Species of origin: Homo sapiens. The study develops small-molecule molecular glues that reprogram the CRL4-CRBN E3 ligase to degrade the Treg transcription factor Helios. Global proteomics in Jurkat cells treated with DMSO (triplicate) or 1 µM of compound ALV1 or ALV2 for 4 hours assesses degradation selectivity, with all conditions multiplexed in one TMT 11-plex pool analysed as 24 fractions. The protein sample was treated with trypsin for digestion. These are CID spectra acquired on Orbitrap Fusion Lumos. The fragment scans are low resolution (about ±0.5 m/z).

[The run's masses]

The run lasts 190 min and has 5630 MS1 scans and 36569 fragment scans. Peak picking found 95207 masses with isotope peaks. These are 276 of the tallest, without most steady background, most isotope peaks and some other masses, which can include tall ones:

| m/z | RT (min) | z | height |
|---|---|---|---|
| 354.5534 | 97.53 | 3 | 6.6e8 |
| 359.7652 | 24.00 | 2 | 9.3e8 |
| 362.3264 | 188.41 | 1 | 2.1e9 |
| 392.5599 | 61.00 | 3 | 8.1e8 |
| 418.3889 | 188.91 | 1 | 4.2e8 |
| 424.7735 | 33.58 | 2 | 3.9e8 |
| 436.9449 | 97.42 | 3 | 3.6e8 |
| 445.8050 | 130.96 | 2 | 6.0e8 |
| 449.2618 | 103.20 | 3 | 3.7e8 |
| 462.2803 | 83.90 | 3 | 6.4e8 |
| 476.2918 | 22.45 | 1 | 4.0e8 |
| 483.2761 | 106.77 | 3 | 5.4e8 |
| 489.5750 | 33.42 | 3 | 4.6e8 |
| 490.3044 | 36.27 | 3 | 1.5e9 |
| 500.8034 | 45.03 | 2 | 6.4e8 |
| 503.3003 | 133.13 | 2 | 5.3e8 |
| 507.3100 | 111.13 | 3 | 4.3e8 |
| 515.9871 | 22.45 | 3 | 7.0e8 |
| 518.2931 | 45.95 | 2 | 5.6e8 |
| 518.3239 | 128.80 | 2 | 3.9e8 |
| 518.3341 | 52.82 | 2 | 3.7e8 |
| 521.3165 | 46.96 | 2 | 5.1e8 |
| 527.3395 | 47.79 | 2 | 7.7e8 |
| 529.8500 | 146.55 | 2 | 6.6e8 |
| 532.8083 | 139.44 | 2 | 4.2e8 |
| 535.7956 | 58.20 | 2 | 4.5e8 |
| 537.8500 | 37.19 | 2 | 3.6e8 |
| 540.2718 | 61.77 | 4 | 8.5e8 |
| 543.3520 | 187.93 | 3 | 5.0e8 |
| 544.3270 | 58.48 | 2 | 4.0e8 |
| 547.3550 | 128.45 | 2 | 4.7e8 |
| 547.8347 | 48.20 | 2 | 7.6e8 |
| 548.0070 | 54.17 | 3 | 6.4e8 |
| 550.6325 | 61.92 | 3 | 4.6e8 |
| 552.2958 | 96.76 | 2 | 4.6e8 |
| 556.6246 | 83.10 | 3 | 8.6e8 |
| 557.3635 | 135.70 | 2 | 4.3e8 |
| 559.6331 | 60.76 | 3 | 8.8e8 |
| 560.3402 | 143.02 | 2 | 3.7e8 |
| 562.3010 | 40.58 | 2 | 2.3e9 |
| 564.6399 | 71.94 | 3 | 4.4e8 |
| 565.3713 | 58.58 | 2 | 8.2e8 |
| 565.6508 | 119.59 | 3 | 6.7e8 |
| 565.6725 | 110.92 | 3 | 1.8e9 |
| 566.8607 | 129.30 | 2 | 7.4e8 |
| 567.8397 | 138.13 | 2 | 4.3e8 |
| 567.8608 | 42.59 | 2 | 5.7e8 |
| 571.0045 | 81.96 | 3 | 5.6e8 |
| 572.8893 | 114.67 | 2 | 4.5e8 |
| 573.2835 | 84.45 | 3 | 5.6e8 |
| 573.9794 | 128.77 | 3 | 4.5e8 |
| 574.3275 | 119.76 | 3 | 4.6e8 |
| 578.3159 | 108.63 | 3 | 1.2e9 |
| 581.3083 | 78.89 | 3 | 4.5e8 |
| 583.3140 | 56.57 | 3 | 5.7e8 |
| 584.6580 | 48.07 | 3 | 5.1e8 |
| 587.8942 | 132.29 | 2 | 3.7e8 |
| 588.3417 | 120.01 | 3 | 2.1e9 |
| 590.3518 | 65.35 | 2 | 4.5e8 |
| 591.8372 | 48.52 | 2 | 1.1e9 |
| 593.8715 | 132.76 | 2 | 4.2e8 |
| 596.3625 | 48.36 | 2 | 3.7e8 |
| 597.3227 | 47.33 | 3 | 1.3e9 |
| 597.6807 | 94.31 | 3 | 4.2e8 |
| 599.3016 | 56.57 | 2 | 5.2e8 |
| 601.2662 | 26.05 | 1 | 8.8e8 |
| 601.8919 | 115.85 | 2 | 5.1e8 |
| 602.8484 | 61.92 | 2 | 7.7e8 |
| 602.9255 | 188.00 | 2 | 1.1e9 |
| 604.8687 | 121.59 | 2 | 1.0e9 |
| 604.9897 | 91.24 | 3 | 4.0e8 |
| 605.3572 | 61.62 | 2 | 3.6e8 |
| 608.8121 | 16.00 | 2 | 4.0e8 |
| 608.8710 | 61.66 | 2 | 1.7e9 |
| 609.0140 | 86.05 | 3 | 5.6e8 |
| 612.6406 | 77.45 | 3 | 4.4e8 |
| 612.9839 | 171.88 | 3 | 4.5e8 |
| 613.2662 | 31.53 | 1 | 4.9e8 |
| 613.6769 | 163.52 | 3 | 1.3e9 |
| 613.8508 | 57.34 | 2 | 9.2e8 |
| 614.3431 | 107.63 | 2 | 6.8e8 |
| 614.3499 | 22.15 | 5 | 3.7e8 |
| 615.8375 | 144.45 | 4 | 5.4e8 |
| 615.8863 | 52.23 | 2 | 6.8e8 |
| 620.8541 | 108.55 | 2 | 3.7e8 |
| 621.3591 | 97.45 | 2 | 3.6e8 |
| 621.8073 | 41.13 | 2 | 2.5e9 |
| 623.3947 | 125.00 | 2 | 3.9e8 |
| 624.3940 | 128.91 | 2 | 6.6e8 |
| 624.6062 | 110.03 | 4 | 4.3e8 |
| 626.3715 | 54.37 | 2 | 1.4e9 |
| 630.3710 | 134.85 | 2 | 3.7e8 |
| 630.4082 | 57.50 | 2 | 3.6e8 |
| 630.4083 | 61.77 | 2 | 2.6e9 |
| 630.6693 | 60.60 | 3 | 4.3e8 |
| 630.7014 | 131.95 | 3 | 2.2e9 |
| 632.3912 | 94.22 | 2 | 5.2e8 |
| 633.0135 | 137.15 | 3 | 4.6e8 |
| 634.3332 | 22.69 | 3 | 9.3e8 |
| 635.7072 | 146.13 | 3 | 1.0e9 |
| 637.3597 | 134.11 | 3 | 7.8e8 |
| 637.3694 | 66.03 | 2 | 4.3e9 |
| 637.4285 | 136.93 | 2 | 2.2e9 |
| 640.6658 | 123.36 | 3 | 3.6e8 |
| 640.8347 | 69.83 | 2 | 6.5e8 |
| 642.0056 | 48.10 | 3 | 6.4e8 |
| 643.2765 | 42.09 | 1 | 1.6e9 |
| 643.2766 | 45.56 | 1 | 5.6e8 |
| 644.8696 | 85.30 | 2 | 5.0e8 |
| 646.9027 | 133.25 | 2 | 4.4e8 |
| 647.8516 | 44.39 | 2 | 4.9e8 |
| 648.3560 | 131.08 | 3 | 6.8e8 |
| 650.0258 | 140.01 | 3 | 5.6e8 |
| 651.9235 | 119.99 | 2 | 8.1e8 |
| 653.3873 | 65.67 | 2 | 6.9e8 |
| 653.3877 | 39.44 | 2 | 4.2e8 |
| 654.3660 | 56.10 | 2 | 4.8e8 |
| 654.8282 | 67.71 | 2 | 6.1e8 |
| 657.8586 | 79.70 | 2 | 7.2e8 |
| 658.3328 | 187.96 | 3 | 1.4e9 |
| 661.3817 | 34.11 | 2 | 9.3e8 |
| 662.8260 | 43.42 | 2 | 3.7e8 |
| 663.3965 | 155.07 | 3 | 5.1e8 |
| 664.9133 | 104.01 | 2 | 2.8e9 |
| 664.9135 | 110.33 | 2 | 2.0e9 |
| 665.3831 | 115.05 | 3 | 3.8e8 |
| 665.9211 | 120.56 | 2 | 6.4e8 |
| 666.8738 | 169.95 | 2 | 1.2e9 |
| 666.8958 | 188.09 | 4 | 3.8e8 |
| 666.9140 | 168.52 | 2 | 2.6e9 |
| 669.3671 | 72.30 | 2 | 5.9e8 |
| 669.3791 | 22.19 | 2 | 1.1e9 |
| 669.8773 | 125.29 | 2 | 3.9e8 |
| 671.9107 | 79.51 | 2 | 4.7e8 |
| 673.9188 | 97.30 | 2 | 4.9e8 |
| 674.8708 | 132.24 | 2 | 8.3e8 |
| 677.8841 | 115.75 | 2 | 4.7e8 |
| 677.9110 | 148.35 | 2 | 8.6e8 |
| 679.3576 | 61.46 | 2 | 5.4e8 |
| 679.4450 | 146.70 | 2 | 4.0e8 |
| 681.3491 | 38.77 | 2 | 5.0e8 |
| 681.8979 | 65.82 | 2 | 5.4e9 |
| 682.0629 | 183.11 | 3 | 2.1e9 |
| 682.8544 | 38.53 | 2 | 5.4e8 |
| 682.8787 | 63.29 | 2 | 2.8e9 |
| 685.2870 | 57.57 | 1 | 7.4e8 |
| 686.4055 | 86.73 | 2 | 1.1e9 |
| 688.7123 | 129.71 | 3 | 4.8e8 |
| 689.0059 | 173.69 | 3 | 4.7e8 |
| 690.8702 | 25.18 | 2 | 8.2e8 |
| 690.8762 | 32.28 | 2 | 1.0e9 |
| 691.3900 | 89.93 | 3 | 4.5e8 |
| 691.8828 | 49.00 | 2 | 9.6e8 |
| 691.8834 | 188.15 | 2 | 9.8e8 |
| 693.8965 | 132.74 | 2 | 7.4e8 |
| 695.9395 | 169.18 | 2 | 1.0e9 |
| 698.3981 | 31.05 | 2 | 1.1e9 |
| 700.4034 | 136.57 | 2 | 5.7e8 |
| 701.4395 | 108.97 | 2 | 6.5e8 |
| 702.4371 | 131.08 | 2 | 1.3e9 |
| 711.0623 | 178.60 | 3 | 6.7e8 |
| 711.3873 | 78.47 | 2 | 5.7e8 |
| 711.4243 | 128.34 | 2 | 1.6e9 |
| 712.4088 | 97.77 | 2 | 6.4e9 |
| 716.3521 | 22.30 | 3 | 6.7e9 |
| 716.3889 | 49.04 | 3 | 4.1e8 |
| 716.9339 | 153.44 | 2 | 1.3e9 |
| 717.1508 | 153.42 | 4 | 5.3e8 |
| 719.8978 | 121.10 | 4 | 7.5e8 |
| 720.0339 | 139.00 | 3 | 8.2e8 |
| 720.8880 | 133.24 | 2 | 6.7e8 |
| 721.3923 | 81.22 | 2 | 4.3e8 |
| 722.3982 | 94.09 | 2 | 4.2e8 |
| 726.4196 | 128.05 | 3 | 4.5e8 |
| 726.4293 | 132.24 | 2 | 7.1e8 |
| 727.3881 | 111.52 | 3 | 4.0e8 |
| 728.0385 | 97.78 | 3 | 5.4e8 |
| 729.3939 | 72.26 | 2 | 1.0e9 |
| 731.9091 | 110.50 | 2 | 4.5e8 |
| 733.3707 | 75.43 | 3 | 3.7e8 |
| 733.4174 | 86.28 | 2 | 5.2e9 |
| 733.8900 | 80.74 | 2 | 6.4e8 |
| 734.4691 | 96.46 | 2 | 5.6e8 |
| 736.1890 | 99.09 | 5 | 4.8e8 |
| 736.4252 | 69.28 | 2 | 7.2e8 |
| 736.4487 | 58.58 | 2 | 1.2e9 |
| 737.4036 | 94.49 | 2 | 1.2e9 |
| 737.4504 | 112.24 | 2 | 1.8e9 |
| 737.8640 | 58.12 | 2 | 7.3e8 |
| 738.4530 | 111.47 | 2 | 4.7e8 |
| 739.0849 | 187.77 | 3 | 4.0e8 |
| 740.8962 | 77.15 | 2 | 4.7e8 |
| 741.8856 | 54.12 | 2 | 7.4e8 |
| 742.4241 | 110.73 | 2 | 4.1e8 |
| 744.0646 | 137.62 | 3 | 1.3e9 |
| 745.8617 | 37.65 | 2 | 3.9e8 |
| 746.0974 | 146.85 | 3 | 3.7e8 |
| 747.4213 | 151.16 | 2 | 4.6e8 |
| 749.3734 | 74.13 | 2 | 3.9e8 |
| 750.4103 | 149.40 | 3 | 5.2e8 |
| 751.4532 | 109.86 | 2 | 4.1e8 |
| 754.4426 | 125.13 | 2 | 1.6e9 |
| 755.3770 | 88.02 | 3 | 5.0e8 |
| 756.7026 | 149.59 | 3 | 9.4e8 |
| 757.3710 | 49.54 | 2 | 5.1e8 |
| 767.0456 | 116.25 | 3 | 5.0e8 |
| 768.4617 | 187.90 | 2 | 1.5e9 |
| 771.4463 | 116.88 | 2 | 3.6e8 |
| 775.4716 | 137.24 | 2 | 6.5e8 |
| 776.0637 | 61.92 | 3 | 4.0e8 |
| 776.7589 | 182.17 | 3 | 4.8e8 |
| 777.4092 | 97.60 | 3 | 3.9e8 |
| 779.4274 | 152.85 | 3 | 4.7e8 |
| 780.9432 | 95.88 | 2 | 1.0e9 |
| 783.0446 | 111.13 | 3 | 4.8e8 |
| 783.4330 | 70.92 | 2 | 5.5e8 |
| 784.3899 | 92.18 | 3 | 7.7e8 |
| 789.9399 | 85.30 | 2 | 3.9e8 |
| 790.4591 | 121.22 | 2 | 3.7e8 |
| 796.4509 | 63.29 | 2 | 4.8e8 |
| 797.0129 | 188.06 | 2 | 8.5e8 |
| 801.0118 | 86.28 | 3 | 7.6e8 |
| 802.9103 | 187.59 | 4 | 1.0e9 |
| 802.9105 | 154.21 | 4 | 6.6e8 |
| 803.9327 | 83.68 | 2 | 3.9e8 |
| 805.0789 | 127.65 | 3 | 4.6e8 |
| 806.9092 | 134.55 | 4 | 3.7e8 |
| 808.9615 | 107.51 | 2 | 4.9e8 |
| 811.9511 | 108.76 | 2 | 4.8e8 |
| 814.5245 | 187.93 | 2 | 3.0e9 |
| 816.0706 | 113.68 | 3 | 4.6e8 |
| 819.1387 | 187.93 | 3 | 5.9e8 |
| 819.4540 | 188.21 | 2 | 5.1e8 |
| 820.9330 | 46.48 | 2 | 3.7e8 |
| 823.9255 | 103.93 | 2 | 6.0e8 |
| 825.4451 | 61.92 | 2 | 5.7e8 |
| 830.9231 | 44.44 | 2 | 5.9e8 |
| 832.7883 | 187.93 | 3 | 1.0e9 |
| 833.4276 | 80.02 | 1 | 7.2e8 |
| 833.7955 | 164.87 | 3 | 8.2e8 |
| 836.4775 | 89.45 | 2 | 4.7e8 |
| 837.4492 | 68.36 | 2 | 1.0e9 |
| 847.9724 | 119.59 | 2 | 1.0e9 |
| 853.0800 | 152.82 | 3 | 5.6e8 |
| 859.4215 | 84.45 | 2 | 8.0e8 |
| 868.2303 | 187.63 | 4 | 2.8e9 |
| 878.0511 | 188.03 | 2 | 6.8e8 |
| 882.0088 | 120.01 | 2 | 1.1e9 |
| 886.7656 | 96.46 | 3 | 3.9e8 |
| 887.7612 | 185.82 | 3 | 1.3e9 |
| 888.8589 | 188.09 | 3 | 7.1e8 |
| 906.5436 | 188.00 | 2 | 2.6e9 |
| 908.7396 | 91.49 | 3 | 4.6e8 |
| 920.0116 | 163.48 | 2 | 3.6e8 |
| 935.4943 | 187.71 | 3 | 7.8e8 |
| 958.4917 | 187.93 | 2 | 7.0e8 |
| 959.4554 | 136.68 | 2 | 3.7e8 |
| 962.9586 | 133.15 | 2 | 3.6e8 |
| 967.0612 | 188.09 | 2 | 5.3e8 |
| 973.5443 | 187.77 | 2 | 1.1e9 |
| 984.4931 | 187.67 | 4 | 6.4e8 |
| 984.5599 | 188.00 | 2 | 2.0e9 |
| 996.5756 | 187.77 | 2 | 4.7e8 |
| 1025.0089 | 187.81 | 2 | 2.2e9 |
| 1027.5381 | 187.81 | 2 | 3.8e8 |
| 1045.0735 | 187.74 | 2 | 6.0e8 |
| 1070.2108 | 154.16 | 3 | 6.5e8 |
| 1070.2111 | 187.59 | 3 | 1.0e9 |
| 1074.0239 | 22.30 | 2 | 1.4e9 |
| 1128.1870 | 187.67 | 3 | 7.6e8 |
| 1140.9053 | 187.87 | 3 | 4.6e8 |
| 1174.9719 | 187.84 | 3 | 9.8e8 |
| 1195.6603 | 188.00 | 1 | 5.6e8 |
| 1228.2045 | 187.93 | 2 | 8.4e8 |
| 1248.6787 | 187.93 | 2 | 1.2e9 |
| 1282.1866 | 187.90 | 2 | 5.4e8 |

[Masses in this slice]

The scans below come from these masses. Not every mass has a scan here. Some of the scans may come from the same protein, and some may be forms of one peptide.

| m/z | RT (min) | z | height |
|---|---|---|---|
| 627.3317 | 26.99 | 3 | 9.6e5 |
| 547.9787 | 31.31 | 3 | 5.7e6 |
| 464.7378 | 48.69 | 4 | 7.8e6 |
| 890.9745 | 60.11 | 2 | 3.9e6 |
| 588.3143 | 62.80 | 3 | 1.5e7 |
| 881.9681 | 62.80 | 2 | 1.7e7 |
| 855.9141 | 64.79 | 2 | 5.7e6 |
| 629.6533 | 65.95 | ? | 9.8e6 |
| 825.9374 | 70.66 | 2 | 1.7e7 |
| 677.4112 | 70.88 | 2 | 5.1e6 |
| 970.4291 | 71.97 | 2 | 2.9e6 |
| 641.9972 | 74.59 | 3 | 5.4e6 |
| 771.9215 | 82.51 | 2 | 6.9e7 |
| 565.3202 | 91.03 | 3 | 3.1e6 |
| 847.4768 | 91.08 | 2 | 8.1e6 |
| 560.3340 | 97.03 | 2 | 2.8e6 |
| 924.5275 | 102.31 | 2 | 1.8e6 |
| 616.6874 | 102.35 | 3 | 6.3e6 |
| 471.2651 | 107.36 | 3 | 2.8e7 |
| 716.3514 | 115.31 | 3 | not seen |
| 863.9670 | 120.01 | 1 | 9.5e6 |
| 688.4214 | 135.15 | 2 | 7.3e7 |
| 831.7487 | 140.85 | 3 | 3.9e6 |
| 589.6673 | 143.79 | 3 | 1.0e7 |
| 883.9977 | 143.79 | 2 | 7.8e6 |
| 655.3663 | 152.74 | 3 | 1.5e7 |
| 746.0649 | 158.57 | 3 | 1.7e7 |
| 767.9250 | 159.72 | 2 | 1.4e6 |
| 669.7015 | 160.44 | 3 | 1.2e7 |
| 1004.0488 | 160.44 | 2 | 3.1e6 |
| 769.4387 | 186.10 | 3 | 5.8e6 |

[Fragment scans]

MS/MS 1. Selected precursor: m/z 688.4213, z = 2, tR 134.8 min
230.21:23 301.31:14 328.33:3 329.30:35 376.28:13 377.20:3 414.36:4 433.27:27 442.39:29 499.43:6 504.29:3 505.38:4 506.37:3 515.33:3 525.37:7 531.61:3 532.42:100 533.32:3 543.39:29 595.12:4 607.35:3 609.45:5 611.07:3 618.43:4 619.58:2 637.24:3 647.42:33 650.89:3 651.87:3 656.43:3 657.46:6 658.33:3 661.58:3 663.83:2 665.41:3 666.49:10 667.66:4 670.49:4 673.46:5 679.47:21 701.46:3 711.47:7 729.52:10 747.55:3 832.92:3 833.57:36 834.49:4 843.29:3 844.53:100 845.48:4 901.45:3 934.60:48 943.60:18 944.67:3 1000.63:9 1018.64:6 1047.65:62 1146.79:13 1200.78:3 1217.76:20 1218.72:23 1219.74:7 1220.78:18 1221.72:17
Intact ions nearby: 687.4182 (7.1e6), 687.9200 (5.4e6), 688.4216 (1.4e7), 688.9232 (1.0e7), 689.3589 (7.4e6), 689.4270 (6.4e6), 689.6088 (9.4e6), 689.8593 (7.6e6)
Assignments:
376.28	y1
433.27	y2
532.42	y3
647.42	y4
833.57	y5
934.60	y6
1047.65	y7
329.30	b1
442.39	b2
543.39	b3
729.52	b4
844.53	b5
943.60	b6
1000.63	b7
525.37	b3-18
711.47	b4-18
301.31	a1
414.36	a2
701.46	a4
679.47	precursor-18(2+)
377.20	y1 M+1
533.32	y3 M+1
834.49	y5 M+1
845.48	b5 M+1
944.67	b6 M+1
Best hit: (tmt)-VLTWDVGK(tmt) (almost certain, 99%)

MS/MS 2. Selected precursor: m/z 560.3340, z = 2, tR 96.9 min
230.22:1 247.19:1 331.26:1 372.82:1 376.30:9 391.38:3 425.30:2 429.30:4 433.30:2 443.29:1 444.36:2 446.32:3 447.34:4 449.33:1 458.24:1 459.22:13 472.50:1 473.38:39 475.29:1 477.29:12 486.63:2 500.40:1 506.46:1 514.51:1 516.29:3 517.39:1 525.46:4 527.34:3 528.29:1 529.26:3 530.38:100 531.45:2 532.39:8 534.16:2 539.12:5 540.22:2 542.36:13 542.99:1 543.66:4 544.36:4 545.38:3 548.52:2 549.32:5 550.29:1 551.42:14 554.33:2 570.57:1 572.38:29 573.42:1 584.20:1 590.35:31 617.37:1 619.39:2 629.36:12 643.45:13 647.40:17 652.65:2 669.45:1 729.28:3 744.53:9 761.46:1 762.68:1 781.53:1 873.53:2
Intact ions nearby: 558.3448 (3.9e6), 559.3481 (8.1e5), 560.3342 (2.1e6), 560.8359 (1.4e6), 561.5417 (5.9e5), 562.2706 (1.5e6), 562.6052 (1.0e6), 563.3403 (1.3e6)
Assignments:
473.38	y2
530.38	y3
643.45	y4
744.53	y5
429.30	y6(2+)
477.29	b4
590.35	b5
647.40	b6
459.22	b4-18
572.38	b5-18
629.36	b6-18
376.30	y1 or b3
551.42	precursor-18(2+)
531.45	y3 M+1
573.42	b5-18 M+1
Best hit: FDITIGPK(tmt) (almost certain, 99%)

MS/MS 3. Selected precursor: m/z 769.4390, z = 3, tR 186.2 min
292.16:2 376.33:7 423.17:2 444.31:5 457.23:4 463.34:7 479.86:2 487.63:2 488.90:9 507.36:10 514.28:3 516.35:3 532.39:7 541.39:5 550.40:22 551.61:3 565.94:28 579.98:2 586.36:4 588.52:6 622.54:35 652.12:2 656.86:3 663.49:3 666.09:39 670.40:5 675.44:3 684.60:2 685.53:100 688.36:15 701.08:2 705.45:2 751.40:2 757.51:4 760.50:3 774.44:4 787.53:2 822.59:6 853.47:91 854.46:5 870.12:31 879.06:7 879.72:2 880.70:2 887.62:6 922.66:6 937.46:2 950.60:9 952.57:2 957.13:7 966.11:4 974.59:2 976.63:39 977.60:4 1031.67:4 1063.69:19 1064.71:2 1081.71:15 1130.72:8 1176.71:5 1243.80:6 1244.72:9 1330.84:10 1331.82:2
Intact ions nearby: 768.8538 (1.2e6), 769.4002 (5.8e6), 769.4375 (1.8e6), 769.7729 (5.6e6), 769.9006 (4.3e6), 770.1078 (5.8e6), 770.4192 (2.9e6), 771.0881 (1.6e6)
Assignments:
376.33	y1
463.34	y2
550.40	y3
663.49	y4
976.63	y7
488.90	y7(2+)
1063.69	y8
1176.71	y9
675.44	b5
774.44	b6
887.62	b7
974.59	b8
1031.67	b9
516.35	b9(2+)
1130.72	b10
565.94	b10(2+)
1243.80	b11
622.54	b11(2+)
1330.84	b12
666.09	b12(2+)
822.59	b15(2+)
879.06	b16(2+)
922.66	b17(2+)
966.11	b18(2+)
507.36	b9-18(2+)
705.45	b13-18(2+)
870.12	b16-18(2+)
957.13	b18-18(2+)
977.60	y7 M+1
1064.71	y8 M+1
1331.82	b12 M+1
Best hit: (tmt)-PSGGFVISGVLSPDTISSK(tmt) (almost certain, 99%)

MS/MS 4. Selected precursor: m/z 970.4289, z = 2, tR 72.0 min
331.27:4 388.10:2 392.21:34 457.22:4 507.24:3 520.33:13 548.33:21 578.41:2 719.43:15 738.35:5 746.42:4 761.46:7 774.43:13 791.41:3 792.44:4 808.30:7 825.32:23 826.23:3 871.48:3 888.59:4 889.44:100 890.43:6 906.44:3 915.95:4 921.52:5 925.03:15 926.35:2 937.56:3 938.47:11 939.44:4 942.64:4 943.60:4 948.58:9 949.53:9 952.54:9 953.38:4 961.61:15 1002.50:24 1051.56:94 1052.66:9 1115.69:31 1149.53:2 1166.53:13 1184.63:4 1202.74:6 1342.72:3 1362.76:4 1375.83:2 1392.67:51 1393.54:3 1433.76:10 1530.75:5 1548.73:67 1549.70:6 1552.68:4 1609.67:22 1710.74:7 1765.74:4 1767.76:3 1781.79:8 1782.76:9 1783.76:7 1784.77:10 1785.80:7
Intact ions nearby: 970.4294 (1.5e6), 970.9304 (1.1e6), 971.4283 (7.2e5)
Assignments:
392.21	y3
507.24	y4
578.41	y5
738.35	y6
825.32	y7
938.47	y8
1051.56	y9
1166.53	y10
1392.67	y12
1552.68	y13
1609.67	y14
331.27	b1
548.33	b3
774.43	b5
889.44	b6
1002.50	b7
1115.69	b8
1202.74	b9
1362.76	b10
1433.76	b11
1548.73	b12
1765.74	b14
808.30	y7-17
921.52	y8-17
1149.53	y10-17
871.48	b6-18
1184.63	b9-18
1530.75	b12-18
520.33	a3
746.42	a5
961.61	precursor-18(2+)
826.23	y7 M+1
890.43	b6 M+1
939.44	y8 M+1
1052.66	y9 M+1
1393.54	y12 M+1
1549.70	b12 M+1
Best hit: (tmt)-TGC(cam)PEDLISC(cam)ADC(cam)GR (almost certain, 99%)

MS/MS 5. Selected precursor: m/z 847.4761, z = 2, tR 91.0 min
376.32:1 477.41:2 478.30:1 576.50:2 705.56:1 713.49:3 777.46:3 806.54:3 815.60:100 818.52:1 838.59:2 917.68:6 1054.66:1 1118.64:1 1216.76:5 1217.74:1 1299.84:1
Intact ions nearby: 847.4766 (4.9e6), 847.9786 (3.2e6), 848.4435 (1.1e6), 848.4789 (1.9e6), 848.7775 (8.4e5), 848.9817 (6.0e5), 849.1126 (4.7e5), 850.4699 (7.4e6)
Assignments:
376.32	y1
477.41	y2
576.50	y3
705.56	y4
917.68	y6
1216.76	y9
777.46	b5
1118.64	b8
1217.74	b9
Best hit: (tmt)-TM(ox)PSDVLEVTK(tmt) (almost certain, 99%)

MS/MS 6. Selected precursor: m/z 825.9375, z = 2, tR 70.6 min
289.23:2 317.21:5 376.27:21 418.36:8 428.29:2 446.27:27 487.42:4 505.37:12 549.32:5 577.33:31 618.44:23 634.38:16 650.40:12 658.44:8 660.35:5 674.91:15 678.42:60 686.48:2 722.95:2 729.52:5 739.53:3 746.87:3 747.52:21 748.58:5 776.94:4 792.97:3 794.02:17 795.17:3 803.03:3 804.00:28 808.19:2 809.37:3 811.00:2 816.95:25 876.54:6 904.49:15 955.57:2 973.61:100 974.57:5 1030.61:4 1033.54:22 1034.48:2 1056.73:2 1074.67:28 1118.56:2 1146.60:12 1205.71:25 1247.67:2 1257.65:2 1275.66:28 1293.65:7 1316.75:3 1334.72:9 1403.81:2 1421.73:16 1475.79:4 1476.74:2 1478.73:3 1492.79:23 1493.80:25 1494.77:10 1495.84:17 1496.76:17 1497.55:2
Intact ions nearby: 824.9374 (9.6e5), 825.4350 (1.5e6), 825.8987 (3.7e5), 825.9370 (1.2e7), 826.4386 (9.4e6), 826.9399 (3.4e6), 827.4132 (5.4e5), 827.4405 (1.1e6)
Assignments:
376.27	y1
505.37	y2
618.44	y3
747.52	y4
876.54	y5
973.61	y6
1074.67	y7
1205.71	y8
1334.72	y9
317.21	b1
446.27	b2
577.33	b3
678.42	b4
904.49	b6
1033.54	b7
1146.60	b8
1275.66	b9
729.52	y4-18
955.57	y6-18
1056.73	y7-18
1316.75	y9-18
428.29	b2-18
660.35	b4-18
1257.65	b9-18
289.23	a1
418.36	a2
549.32	a3
650.40	a4
816.95	precursor-18(2+)
748.58	y4 M+1
974.57	y6 M+1
1034.48	b7 M+1
Best hit: (tmt)-SEMTPEELQ(deam)K(tmt) (almost certain, 99%)

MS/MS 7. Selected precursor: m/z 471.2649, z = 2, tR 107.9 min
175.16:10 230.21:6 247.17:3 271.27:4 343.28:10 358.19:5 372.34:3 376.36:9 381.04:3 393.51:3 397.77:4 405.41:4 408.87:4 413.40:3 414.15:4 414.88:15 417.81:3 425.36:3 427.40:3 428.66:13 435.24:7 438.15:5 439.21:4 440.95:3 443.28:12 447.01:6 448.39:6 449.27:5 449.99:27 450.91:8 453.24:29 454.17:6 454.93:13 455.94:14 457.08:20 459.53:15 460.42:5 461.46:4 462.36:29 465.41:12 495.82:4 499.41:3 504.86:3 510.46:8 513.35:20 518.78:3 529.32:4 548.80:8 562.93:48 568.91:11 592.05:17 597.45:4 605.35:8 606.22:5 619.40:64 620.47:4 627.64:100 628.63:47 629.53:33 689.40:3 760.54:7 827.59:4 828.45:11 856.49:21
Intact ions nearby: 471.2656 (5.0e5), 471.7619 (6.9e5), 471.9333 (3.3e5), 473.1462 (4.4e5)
Assignments: none
Best hit: no peptide assigned

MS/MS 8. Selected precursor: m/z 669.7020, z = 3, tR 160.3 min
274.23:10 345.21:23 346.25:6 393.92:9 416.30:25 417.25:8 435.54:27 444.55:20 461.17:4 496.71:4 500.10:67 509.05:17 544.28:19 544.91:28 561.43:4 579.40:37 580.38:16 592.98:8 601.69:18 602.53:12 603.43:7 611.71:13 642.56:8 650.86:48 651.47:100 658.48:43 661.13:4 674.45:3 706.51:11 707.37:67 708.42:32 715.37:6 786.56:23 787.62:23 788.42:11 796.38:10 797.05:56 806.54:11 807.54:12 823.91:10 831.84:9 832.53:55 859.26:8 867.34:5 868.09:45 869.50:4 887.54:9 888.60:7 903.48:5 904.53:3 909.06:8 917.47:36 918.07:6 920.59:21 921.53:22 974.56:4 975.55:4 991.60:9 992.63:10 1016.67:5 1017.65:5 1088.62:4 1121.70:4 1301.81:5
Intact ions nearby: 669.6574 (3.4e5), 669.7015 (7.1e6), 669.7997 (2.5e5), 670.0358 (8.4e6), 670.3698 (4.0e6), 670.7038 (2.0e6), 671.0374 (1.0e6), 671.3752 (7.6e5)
Assignments:
274.23	y2
345.21	y3
416.30	y4
579.40	y5
707.37	y6
806.54	y7
920.59	y8
991.60	y9
611.71	y11(2+)
786.56	b5
393.92	b5(2+)
887.54	b6
444.55	b6(2+)
1016.67	b7
509.05	b7(2+)
544.28	b8(2+)
601.69	b9(2+)
650.86	b10(2+)
796.38	b12(2+)
917.47	b15(2+)
903.48	y8-17
974.56	y9-17
869.50	b6-18
417.25	y4 M+1
580.38	y5 M+1
708.42	y6 M+1
Best hit: (tmt)-VLC(cam)ALTEANVQYAAVR (almost certain, 99%)

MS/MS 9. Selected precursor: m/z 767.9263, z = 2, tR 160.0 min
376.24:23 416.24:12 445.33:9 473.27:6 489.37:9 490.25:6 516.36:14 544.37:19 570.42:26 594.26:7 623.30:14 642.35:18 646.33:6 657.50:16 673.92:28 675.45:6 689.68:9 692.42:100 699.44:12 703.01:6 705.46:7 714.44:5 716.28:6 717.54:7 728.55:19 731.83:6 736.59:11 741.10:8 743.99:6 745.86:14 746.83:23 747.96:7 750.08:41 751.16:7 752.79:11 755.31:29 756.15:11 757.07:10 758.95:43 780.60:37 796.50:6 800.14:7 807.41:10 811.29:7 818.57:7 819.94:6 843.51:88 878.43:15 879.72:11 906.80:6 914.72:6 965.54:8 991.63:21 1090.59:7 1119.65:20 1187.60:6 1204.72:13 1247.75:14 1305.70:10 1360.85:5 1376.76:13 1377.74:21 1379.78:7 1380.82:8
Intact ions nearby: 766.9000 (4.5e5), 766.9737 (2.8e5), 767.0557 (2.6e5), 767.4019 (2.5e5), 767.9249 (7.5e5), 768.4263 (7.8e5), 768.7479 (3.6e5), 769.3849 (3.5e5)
Assignments:
416.24	y3
692.42	y5
807.41	y6
878.43	y7
991.63	y8
1090.59	y9
1204.72	y10
445.33	b2
544.37	b3
657.50	b4
728.55	b5
843.51	b6
1119.65	b8
1247.75	b9
1360.85	b10
675.45	y5-17
1187.60	y10-17
516.36	a3
758.95	precursor-18(2+)
Best hit: (tmt)-TNVLADFEQLR (almost certain, 99%)

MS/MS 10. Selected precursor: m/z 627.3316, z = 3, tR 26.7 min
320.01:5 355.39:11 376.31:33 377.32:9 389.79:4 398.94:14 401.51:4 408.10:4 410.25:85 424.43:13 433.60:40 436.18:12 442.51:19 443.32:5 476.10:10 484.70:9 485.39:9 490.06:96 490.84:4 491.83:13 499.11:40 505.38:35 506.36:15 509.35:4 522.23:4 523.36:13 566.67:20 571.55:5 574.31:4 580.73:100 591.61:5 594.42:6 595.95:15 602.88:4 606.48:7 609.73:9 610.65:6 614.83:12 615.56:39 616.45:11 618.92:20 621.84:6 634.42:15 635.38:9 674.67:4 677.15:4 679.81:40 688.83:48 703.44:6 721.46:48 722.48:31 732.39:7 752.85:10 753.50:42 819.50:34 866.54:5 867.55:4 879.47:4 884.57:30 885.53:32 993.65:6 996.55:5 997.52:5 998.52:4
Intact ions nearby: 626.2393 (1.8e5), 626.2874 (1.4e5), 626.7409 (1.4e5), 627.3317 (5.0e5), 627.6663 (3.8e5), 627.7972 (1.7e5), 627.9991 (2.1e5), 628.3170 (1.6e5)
Assignments:
376.31	y1
505.38	y2
634.42	y3
721.46	y4
884.57	y5
997.52	y6
621.84	y9(2+)
509.35	b3
355.39	b5(2+)
398.94	b6(2+)
442.51	b7(2+)
996.55	b8
580.73	b9(2+)
688.83	b11(2+)
752.85	b12(2+)
703.44	y4-18
866.54	y5-18
389.79	b6-18(2+)
614.83	b10-18(2+)
499.11	b8(2+) or y6(2+)
377.32	y1 M+1
506.36	y2 M+1
Best hit: (tmt)-AAHEASSLYSEEK(tmt) (almost certain, 99%)

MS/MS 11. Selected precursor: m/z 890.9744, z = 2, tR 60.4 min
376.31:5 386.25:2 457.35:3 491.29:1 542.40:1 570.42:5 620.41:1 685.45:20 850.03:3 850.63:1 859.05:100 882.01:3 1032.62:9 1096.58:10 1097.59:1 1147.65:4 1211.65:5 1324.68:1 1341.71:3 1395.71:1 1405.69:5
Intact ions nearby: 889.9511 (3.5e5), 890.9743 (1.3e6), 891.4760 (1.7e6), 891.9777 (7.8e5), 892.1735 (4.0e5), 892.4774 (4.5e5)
Assignments:
376.31	y1
491.29	y2
620.41	y3
1096.58	y7
1211.65	y8
1324.68	y9
1395.71	y10
386.25	b2
457.35	b3
570.42	b4
685.45	b5
1032.62	b8
1405.69	b11
542.40	a4
882.01	precursor-18(2+)
1097.59	y7 M+1
Best hit: (tmt)-GVAIN(deam)M(ox)VTEEDK(tmt) (almost certain, 99%)

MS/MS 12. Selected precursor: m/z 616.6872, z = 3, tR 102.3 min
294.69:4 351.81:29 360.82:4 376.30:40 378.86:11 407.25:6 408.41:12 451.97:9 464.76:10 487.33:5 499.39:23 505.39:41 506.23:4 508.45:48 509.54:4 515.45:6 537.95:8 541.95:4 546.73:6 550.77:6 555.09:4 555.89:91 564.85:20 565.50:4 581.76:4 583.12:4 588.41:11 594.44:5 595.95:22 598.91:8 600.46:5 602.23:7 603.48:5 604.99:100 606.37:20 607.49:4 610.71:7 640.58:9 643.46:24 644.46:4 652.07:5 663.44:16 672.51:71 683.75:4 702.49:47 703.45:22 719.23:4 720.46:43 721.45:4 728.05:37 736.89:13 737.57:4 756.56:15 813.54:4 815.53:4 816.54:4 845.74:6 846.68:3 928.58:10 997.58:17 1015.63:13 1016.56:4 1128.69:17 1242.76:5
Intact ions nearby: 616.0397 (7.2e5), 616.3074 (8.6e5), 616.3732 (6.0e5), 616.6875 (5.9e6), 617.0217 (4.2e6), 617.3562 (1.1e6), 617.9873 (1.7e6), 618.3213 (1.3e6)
Assignments:
376.30	y1
505.39	y2
606.37	y3
720.46	y4
360.82	y4(2+)
603.48	y9(2+)
515.45	b3
643.46	b4
756.56	b5
378.86	b5(2+)
813.54	b6
407.25	b6(2+)
928.58	b7
464.76	b7(2+)
1015.63	b8
508.45	b8(2+)
1128.69	b9
564.85	b9(2+)
1242.76	b10
672.51	b11(2+)
736.89	b12(2+)
588.41	y3-18
702.49	y4-18
815.53	y5-18
451.97	y6-18(2+)
537.95	y8-18(2+)
594.44	y9-18(2+)
997.58	b8-18
499.39	b8-18(2+)
555.89	b9-18(2+)
663.44	b11-18(2+)
728.05	b12-18(2+)
506.23	y2 M+1
607.49	y3 M+1
644.46	b4 M+1
721.45	y4 M+1
1016.56	b8 M+1
Best hit: (tmt)-TALQIGDSLNTEK(tmt) (almost certain, 99%)

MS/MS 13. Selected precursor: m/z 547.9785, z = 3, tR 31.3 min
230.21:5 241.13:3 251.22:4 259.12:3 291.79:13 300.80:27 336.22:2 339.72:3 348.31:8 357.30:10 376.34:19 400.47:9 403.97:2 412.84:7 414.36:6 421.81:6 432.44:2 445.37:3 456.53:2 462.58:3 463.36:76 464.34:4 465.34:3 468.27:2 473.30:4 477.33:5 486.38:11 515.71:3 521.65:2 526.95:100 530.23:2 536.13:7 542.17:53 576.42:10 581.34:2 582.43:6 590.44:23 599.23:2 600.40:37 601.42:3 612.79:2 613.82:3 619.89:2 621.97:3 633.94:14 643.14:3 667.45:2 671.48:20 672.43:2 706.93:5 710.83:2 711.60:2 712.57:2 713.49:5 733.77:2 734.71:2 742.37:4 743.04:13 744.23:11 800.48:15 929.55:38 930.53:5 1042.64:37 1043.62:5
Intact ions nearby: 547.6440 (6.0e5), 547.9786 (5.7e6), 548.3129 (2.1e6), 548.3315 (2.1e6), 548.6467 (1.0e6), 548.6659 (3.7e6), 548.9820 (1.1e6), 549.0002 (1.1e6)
Assignments:
376.34	y1
463.36	y2
600.40	y3
300.80	y3(2+)
713.49	y4
357.30	y4(2+)
421.81	y5(2+)
486.38	y6(2+)
414.36	b2
671.48	b4
800.48	b5
929.55	b6
1042.64	b7
590.44	b8(2+)
633.94	b9(2+)
445.37	y2-18
582.43	y3-18
412.84	y5-18(2+)
542.17	precursor-18(3+)
464.34	y2 M+1
601.42	y3 M+1
672.43	b4 M+1
930.53	b6 M+1
1043.62	b7 M+1
Best hit: (tmt)-ALQEEELHSK(tmt) (almost certain, 99%)

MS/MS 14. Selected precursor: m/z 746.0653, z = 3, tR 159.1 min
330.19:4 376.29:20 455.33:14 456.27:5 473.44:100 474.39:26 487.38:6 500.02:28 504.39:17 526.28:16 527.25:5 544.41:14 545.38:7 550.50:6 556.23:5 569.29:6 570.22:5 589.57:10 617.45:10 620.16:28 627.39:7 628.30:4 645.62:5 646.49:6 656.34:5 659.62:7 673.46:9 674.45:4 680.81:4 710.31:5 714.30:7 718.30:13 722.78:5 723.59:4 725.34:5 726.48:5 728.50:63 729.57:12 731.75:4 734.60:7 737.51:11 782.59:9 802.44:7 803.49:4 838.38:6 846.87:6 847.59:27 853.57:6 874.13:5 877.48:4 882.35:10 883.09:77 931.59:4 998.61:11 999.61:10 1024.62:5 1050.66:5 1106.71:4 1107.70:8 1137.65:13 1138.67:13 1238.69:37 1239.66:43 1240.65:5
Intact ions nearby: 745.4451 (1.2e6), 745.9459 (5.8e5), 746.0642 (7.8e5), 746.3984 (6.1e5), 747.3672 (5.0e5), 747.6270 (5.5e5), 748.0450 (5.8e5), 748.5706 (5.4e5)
Assignments:
376.29	y1
473.44	y2
544.41	y3
673.46	y4
802.44	y5
998.61	y7
500.02	y7(2+)
550.50	y8(2+)
877.48	b5
1024.62	b6
1137.65	b7
569.29	b7(2+)
1238.69	b8
620.16	b8(2+)
718.30	b10(2+)
782.59	b11(2+)
455.33	y2-18
474.39	y2 M+1
674.45	y4 M+1
803.49	y5 M+1
Best hit: (tmt)-PEEYEFLTPVEEAPK(tmt) (almost certain, 99%)

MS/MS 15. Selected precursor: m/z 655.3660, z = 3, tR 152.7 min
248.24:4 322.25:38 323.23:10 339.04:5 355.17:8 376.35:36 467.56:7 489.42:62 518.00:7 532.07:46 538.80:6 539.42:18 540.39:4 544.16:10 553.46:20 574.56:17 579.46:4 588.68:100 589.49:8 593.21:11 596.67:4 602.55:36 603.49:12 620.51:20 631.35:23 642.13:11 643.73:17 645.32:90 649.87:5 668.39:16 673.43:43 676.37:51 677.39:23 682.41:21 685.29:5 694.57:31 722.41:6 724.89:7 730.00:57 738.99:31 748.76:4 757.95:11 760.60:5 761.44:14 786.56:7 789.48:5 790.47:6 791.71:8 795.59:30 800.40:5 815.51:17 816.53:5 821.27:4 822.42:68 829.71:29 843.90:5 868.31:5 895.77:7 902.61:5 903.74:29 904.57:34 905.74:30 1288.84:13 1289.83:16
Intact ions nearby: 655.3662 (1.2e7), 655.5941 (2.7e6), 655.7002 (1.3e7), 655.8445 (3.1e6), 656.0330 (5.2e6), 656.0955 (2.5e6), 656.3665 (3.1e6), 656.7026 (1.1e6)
Assignments:
322.25	y2
676.37	y6
339.04	y6(2+)
789.48	y7
902.61	y8
596.67	y10(2+)
467.56	b3(2+)
532.07	b4(2+)
588.68	b5(2+)
1288.84	b6
645.32	b6(2+)
822.42	b10(2+)
895.77	b11(2+)
677.39	y6 M+1
Best hit: (tmt)-K(tmt)WC(cam)ELIPGAEFR (almost certain, 99%)

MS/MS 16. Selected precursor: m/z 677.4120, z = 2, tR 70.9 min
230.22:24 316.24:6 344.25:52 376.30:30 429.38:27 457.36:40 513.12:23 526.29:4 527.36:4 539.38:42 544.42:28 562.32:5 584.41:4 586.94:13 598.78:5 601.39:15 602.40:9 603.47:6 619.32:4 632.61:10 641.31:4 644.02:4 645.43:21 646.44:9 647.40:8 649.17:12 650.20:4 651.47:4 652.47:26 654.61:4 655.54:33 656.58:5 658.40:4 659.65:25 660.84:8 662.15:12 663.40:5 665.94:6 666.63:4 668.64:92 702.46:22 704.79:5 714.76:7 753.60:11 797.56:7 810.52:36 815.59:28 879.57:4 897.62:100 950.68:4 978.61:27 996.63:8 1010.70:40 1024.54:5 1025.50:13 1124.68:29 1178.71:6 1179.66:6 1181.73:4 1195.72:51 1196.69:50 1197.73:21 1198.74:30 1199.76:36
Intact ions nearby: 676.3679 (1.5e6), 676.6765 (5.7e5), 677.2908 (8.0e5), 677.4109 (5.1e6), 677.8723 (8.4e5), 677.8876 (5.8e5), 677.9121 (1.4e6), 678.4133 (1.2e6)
Assignments:
376.30	y1
539.38	y2
652.47	y3
753.60	y4
810.52	y5
897.62	y6
1010.70	y7
344.25	b1
457.36	b2
544.42	b3
601.39	b4
702.46	b5
815.59	b6
978.61	b7
879.57	y6-18
526.29	b3-18
584.41	b4-17
797.56	b6-18
316.24	a1
429.38	a2
950.68	a7
668.64	precursor-18(2+)
Best hit: (tmt)-NISGTLYK(tmt) (almost certain, 99%)

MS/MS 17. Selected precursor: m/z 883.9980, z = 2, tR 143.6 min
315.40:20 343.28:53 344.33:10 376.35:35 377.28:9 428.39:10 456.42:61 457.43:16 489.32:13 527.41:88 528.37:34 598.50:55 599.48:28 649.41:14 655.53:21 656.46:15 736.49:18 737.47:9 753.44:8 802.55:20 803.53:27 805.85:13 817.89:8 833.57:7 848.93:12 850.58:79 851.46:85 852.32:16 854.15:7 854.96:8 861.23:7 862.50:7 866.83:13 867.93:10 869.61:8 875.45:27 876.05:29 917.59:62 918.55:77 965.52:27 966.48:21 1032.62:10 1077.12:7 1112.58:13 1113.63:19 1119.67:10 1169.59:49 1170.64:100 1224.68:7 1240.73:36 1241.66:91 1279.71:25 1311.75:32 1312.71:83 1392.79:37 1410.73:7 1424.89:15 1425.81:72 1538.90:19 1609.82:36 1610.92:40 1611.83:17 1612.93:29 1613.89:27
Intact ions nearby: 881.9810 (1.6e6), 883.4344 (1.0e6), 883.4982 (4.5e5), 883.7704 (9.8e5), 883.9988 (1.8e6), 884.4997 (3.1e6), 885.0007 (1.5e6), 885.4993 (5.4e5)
Assignments:
376.35	y1
489.32	y2
649.41	y3
736.49	y4
850.58	y5
965.52	y6
1112.58	y7
1169.59	y8
1240.73	y9
1311.75	y10
1424.89	y11
343.28	b1
456.42	b2
527.41	b3
598.50	b4
655.53	b5
802.55	b6
917.59	b7
833.57	y5-17
315.40	a1
428.39	a2
377.28	y1 M+1
457.43	b2 M+1
528.37	b3 M+1
599.48	b4 M+1
737.47	y4 M+1
966.48	y6 M+1
Best hit: (tmt)-LLAAGFDNSC(cam)IK(tmt) (almost certain, 99%)

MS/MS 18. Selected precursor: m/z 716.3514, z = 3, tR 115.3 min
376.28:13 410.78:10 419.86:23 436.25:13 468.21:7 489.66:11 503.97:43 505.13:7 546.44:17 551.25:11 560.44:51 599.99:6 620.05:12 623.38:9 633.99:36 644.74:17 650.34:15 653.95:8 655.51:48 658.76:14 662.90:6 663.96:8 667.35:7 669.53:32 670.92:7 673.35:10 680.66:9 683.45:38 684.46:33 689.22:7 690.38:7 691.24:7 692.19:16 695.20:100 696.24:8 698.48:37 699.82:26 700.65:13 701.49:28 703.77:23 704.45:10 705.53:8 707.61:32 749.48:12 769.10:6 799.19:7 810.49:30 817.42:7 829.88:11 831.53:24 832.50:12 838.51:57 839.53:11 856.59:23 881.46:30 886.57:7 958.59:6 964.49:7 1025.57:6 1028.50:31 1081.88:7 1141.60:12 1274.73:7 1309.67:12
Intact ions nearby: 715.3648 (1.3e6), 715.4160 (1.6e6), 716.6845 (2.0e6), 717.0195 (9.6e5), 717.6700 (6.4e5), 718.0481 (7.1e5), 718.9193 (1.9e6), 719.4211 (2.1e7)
Assignments:
436.25	y4
551.25	y5
650.34	y6
810.49	y7
881.46	y8
1028.50	y9
1141.60	y10
1309.67	y12
655.51	y12(2+)
701.49	b4
838.51	b5
419.86	b5(2+)
503.97	b7(2+)
560.44	b8(2+)
633.99	b9(2+)
669.53	b10(2+)
749.48	b11(2+)
799.19	b12(2+)
856.59	b13(2+)
958.59	b15(2+)
683.45	b4-18
839.53	b5 M+1
Best hit: (tmt)-WSPTHPALFAC(cam)VDGM(ox)GR (almost certain, 99%)

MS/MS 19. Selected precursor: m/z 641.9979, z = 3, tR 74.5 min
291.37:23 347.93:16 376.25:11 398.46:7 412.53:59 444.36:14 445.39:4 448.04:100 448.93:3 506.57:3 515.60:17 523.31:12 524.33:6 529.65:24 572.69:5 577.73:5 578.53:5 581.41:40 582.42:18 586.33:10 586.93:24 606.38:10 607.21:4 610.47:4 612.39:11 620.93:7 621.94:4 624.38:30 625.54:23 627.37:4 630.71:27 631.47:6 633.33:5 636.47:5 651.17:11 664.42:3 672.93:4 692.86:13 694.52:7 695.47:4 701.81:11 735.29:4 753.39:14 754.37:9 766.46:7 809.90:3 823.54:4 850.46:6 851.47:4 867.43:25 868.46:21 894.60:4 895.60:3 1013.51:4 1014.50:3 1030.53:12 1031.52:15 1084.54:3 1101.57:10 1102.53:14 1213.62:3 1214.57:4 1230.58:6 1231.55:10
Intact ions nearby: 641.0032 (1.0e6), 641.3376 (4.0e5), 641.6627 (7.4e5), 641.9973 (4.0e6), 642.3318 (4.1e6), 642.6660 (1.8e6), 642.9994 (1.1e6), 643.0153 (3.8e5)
Assignments:
376.25	y3
523.31	y4
624.38	y5
753.39	y6
867.43	y7
1030.53	y8
515.60	y8(2+)
1101.57	y9
1230.58	y10
444.36	b2
581.41	b3
291.37	b3(2+)
694.52	b4
347.93	b4(2+)
823.54	b5
412.53	b5(2+)
894.60	b6
448.04	b6(2+)
529.65	b7(2+)
586.33	b8(2+)
651.17	b9(2+)
701.81	b10(2+)
606.38	y5-18
735.29	y6-18
850.46	y7-17
1013.51	y8-17
1084.54	y9-17
445.39	b2 M+1
524.33	y4 M+1
582.42	b3 M+1
607.21	y5-18 M+1
1014.50	y8-17 M+1
Best hit: (tmt)-TLHIEAYNETFSNR (almost certain, 99%)

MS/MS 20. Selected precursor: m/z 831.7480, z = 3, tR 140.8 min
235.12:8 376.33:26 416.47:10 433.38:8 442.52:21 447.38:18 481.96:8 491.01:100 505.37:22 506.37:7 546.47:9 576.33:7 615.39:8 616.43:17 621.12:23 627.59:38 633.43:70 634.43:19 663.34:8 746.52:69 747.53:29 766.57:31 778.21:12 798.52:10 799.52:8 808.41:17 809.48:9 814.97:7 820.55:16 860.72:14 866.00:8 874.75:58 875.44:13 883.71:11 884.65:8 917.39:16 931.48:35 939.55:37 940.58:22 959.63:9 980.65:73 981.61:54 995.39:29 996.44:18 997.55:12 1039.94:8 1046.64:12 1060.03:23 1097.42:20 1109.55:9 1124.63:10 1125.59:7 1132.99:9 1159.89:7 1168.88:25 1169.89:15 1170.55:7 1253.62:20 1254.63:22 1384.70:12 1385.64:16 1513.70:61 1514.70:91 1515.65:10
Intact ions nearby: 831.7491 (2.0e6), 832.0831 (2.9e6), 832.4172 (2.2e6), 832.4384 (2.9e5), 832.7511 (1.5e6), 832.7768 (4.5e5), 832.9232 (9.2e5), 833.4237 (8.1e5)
Assignments:
376.33	y1
505.37	y2
633.43	y3
746.52	y4
883.71	y5
442.52	y5(2+)
980.65	y6
491.01	y6(2+)
1109.55	y7
621.12	y8(2+)
778.21	y11(2+)
959.63	y14(2+)
1039.94	y15(2+)
576.33	b2
663.34	b3
939.55	b5
1124.63	b7
1253.62	b8
627.59	b8(2+)
1384.70	b9
1513.70	b10
874.75	b12(2+)
995.39	b14(2+)
615.39	y3-18
616.43	y3-17
433.38	y5-18(2+)
808.41	b4-18
506.37	y2 M+1
634.43	y3 M+1
747.53	y4 M+1
809.48	b4-18 M+1
884.65	y5 M+1
940.58	b5 M+1
981.61	y6 M+1
1125.59	b7 M+1
Best hit: (tmt)-WC(cam)SYLGQEMEPHLQEK(tmt) (almost certain, 99%)

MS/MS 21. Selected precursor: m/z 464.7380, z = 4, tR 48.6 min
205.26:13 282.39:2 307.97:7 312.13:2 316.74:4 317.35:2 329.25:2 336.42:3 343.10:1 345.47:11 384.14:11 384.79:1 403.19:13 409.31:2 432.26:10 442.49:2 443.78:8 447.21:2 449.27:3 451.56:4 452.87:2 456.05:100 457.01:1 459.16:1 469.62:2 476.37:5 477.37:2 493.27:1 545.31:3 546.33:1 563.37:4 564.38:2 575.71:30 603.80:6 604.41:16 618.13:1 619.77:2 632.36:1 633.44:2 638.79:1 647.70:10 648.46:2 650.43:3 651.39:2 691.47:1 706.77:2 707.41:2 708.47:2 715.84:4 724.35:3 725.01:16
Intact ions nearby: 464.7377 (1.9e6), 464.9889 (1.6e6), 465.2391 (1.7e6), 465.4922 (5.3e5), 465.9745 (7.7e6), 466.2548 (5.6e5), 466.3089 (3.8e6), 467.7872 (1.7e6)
Assignments:
205.26	y3(2+)
575.71	y9(2+)
384.14	y9(3+)
603.80	y10(2+)
403.19	y10(3+)
647.70	y11(2+)
432.26	y11(3+)
329.25	b1
476.37	b2
563.37	b3
650.43	b4
707.41	b5
724.35	b11(2+)
545.31	b3-18
477.37	b2 M+1
546.33	b3-18 M+1
564.38	b3 M+1
Best hit: (tmt)-VFSSGPDIHYDPHR (almost certain, 99%)

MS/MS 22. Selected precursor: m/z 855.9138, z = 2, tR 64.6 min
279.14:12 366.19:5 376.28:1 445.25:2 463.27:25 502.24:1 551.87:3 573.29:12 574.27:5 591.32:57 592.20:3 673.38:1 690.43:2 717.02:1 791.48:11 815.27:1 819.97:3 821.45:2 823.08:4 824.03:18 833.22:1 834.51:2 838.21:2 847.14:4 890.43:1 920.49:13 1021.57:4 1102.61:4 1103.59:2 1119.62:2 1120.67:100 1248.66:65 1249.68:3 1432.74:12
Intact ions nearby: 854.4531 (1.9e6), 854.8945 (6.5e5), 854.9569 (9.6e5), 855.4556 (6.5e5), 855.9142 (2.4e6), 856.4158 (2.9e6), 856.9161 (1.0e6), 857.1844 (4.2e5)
Assignments:
279.14	y2
366.19	y3
591.32	y5
791.48	y7
821.45	b5
920.49	b6
1021.57	b7
1120.67	b8
1248.66	b9
1432.74	b11
445.25	y4-18
573.29	y5-18
673.38	y6-17
1102.61	b8-18
463.27	y4 or a2
847.14	precursor-18(2+)
592.20	y5 M+1
1249.68	b9 M+1
Best hit: (tmt)-C(cam)TNSEVTVQPSPY (almost certain, 99%)

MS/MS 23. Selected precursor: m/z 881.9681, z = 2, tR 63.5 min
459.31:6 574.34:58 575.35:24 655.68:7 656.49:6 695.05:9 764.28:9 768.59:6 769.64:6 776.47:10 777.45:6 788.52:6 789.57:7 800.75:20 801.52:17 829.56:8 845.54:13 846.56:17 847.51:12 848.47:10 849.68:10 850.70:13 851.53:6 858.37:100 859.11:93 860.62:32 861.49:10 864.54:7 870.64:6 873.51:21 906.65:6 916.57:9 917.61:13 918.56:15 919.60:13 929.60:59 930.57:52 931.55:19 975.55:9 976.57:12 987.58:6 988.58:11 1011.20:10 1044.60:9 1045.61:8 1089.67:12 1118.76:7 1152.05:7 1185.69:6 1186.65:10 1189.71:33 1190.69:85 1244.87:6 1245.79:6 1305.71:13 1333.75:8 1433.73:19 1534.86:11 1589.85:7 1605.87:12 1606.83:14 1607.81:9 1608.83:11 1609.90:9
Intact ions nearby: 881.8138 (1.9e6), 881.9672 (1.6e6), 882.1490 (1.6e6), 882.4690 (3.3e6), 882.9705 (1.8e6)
Assignments:
788.52	y6
845.54	y7
916.57	y8
987.58	y9
1189.71	y11
459.31	b3
574.34	b4
776.47	b6
847.51	b7
918.56	b8
975.55	b9
1185.69	b11
829.56	b7-18
1044.60	a10
575.35	b4 M+1
777.45	b6 M+1
Best hit: (tmt)-TGADTTAAGPLFQQR (highly likely, 90%)

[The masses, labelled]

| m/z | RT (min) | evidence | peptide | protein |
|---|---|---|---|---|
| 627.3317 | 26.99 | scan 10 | (tmt)-AAHEASSLYSEEK(tmt) | PTPN23 |
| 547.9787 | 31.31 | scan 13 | (tmt)-ALQEEELHSK(tmt) | CEP128 |
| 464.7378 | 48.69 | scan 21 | (tmt)-VFSSGPDIHYDPHR | CEP128 |
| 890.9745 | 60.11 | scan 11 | (tmt)-GVAIN(deam)M(ox)VTEEDK(tmt) | EIF4A1 |
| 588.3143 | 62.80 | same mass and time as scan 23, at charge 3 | (tmt)-TGADTTAAGPLFQQR | PQBP1 |
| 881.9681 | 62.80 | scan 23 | (tmt)-TGADTTAAGPLFQQR | PQBP1 |
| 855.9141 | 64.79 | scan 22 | (tmt)-C(cam)TNSEVTVQPSPY | CDC123 |
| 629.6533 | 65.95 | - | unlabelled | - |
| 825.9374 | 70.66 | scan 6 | (tmt)-SEMTPEELQ(deam)K(tmt) | SNRPD2 |
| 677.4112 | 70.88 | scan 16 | (tmt)-NISGTLYK(tmt) | DEAF1 |
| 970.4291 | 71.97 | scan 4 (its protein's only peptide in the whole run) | (tmt)-TGC(cam)PEDLISC(cam)ADC(cam)GR | DPF1 (rests on one peptide) |
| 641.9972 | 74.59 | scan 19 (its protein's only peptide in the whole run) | (tmt)-TLHIEAYNETFSNR | SEC14L1 (rests on one peptide) |
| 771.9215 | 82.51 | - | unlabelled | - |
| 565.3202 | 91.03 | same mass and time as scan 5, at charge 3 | (tmt)-TM(ox)PSDVLEVTK(tmt) | EIF4A1 |
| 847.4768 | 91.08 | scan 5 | (tmt)-TM(ox)PSDVLEVTK(tmt) | EIF4A1 |
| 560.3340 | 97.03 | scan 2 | FDITIGPK(tmt) | AP3M1 |
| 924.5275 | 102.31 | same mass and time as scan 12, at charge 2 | (tmt)-TALQIGDSLNTEK(tmt) | DEAF1 |
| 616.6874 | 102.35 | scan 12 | (tmt)-TALQIGDSLNTEK(tmt) | DEAF1 |
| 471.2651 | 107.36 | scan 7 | unlabelled | - |
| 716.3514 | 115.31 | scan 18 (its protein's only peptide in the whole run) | (tmt)-WSPTHPALFAC(cam)VDGM(ox)GR | DYNC1I2 (rests on one peptide) |
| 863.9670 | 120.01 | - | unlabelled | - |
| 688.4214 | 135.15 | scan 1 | (tmt)-VLTWDVGK(tmt) | AP3M1 |
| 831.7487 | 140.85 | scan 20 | (tmt)-WC(cam)SYLGQEMEPHLQEK(tmt) | USP25 |
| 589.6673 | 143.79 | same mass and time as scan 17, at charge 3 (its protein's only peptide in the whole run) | (tmt)-LLAAGFDNSC(cam)IK(tmt) | TAF5L (rests on one peptide) |
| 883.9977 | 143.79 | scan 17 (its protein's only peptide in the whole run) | (tmt)-LLAAGFDNSC(cam)IK(tmt) | TAF5L (rests on one peptide) |
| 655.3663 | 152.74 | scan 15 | (tmt)-K(tmt)WC(cam)ELIPGAEFR | CDC123 |
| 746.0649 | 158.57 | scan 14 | (tmt)-PEEYEFLTPVEEAPK(tmt) | ARHGDIB |
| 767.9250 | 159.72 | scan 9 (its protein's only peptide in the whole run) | (tmt)-TNVLADFEQLR | TRIM5 (rests on one peptide) |
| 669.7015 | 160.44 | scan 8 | (tmt)-VLC(cam)ALTEANVQYAAVR | PTPN23 |
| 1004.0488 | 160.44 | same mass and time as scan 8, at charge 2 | (tmt)-VLC(cam)ALTEANVQYAAVR | PTPN23 |
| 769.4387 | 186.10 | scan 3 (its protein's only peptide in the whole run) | (tmt)-PSGGFVISGVLSPDTISSK(tmt) | CENPC (rests on one peptide) |

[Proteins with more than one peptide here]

- Scans 1 and 2: 2 peptides of AP-3 complex subunit mu-1 (AP3M1, Q9Y2T2). These scans cover residues 291-298 and 338-345 of its 418 residues.
- Scans 5 and 11: 2 peptides of Eukaryotic initiation factor 4A-I (EIF4A1, P60842). These scans cover residues 215-225 and 370-381 of its 406 residues.
- Scans 8 and 10: 2 peptides of Tyrosine-protein phosphatase non-receptor type 23 (PTPN23, Q9H3S7). These scans cover residues 364-376 and 626-641 of its 1636 residues.
- Scans 12 and 16: 2 peptides of Deformed epidermal autoregulatory factor 1 homolog (DEAF1, O75398). These scans cover residues 133-145 and 209-216 of its 565 residues.
- Scans 13 and 21: 2 peptides of Centrosomal protein of 128 kDa (CEP128, Q6ZU80). These scans cover residues 554-563 and 852-865 of its 1094 residues.
- Scans 15 and 22: 2 peptides of Translation initiation factor eIF2 assembly protein (CDC123, O75794). These scans cover residues 168-179 and 289-301 of its 336 residues.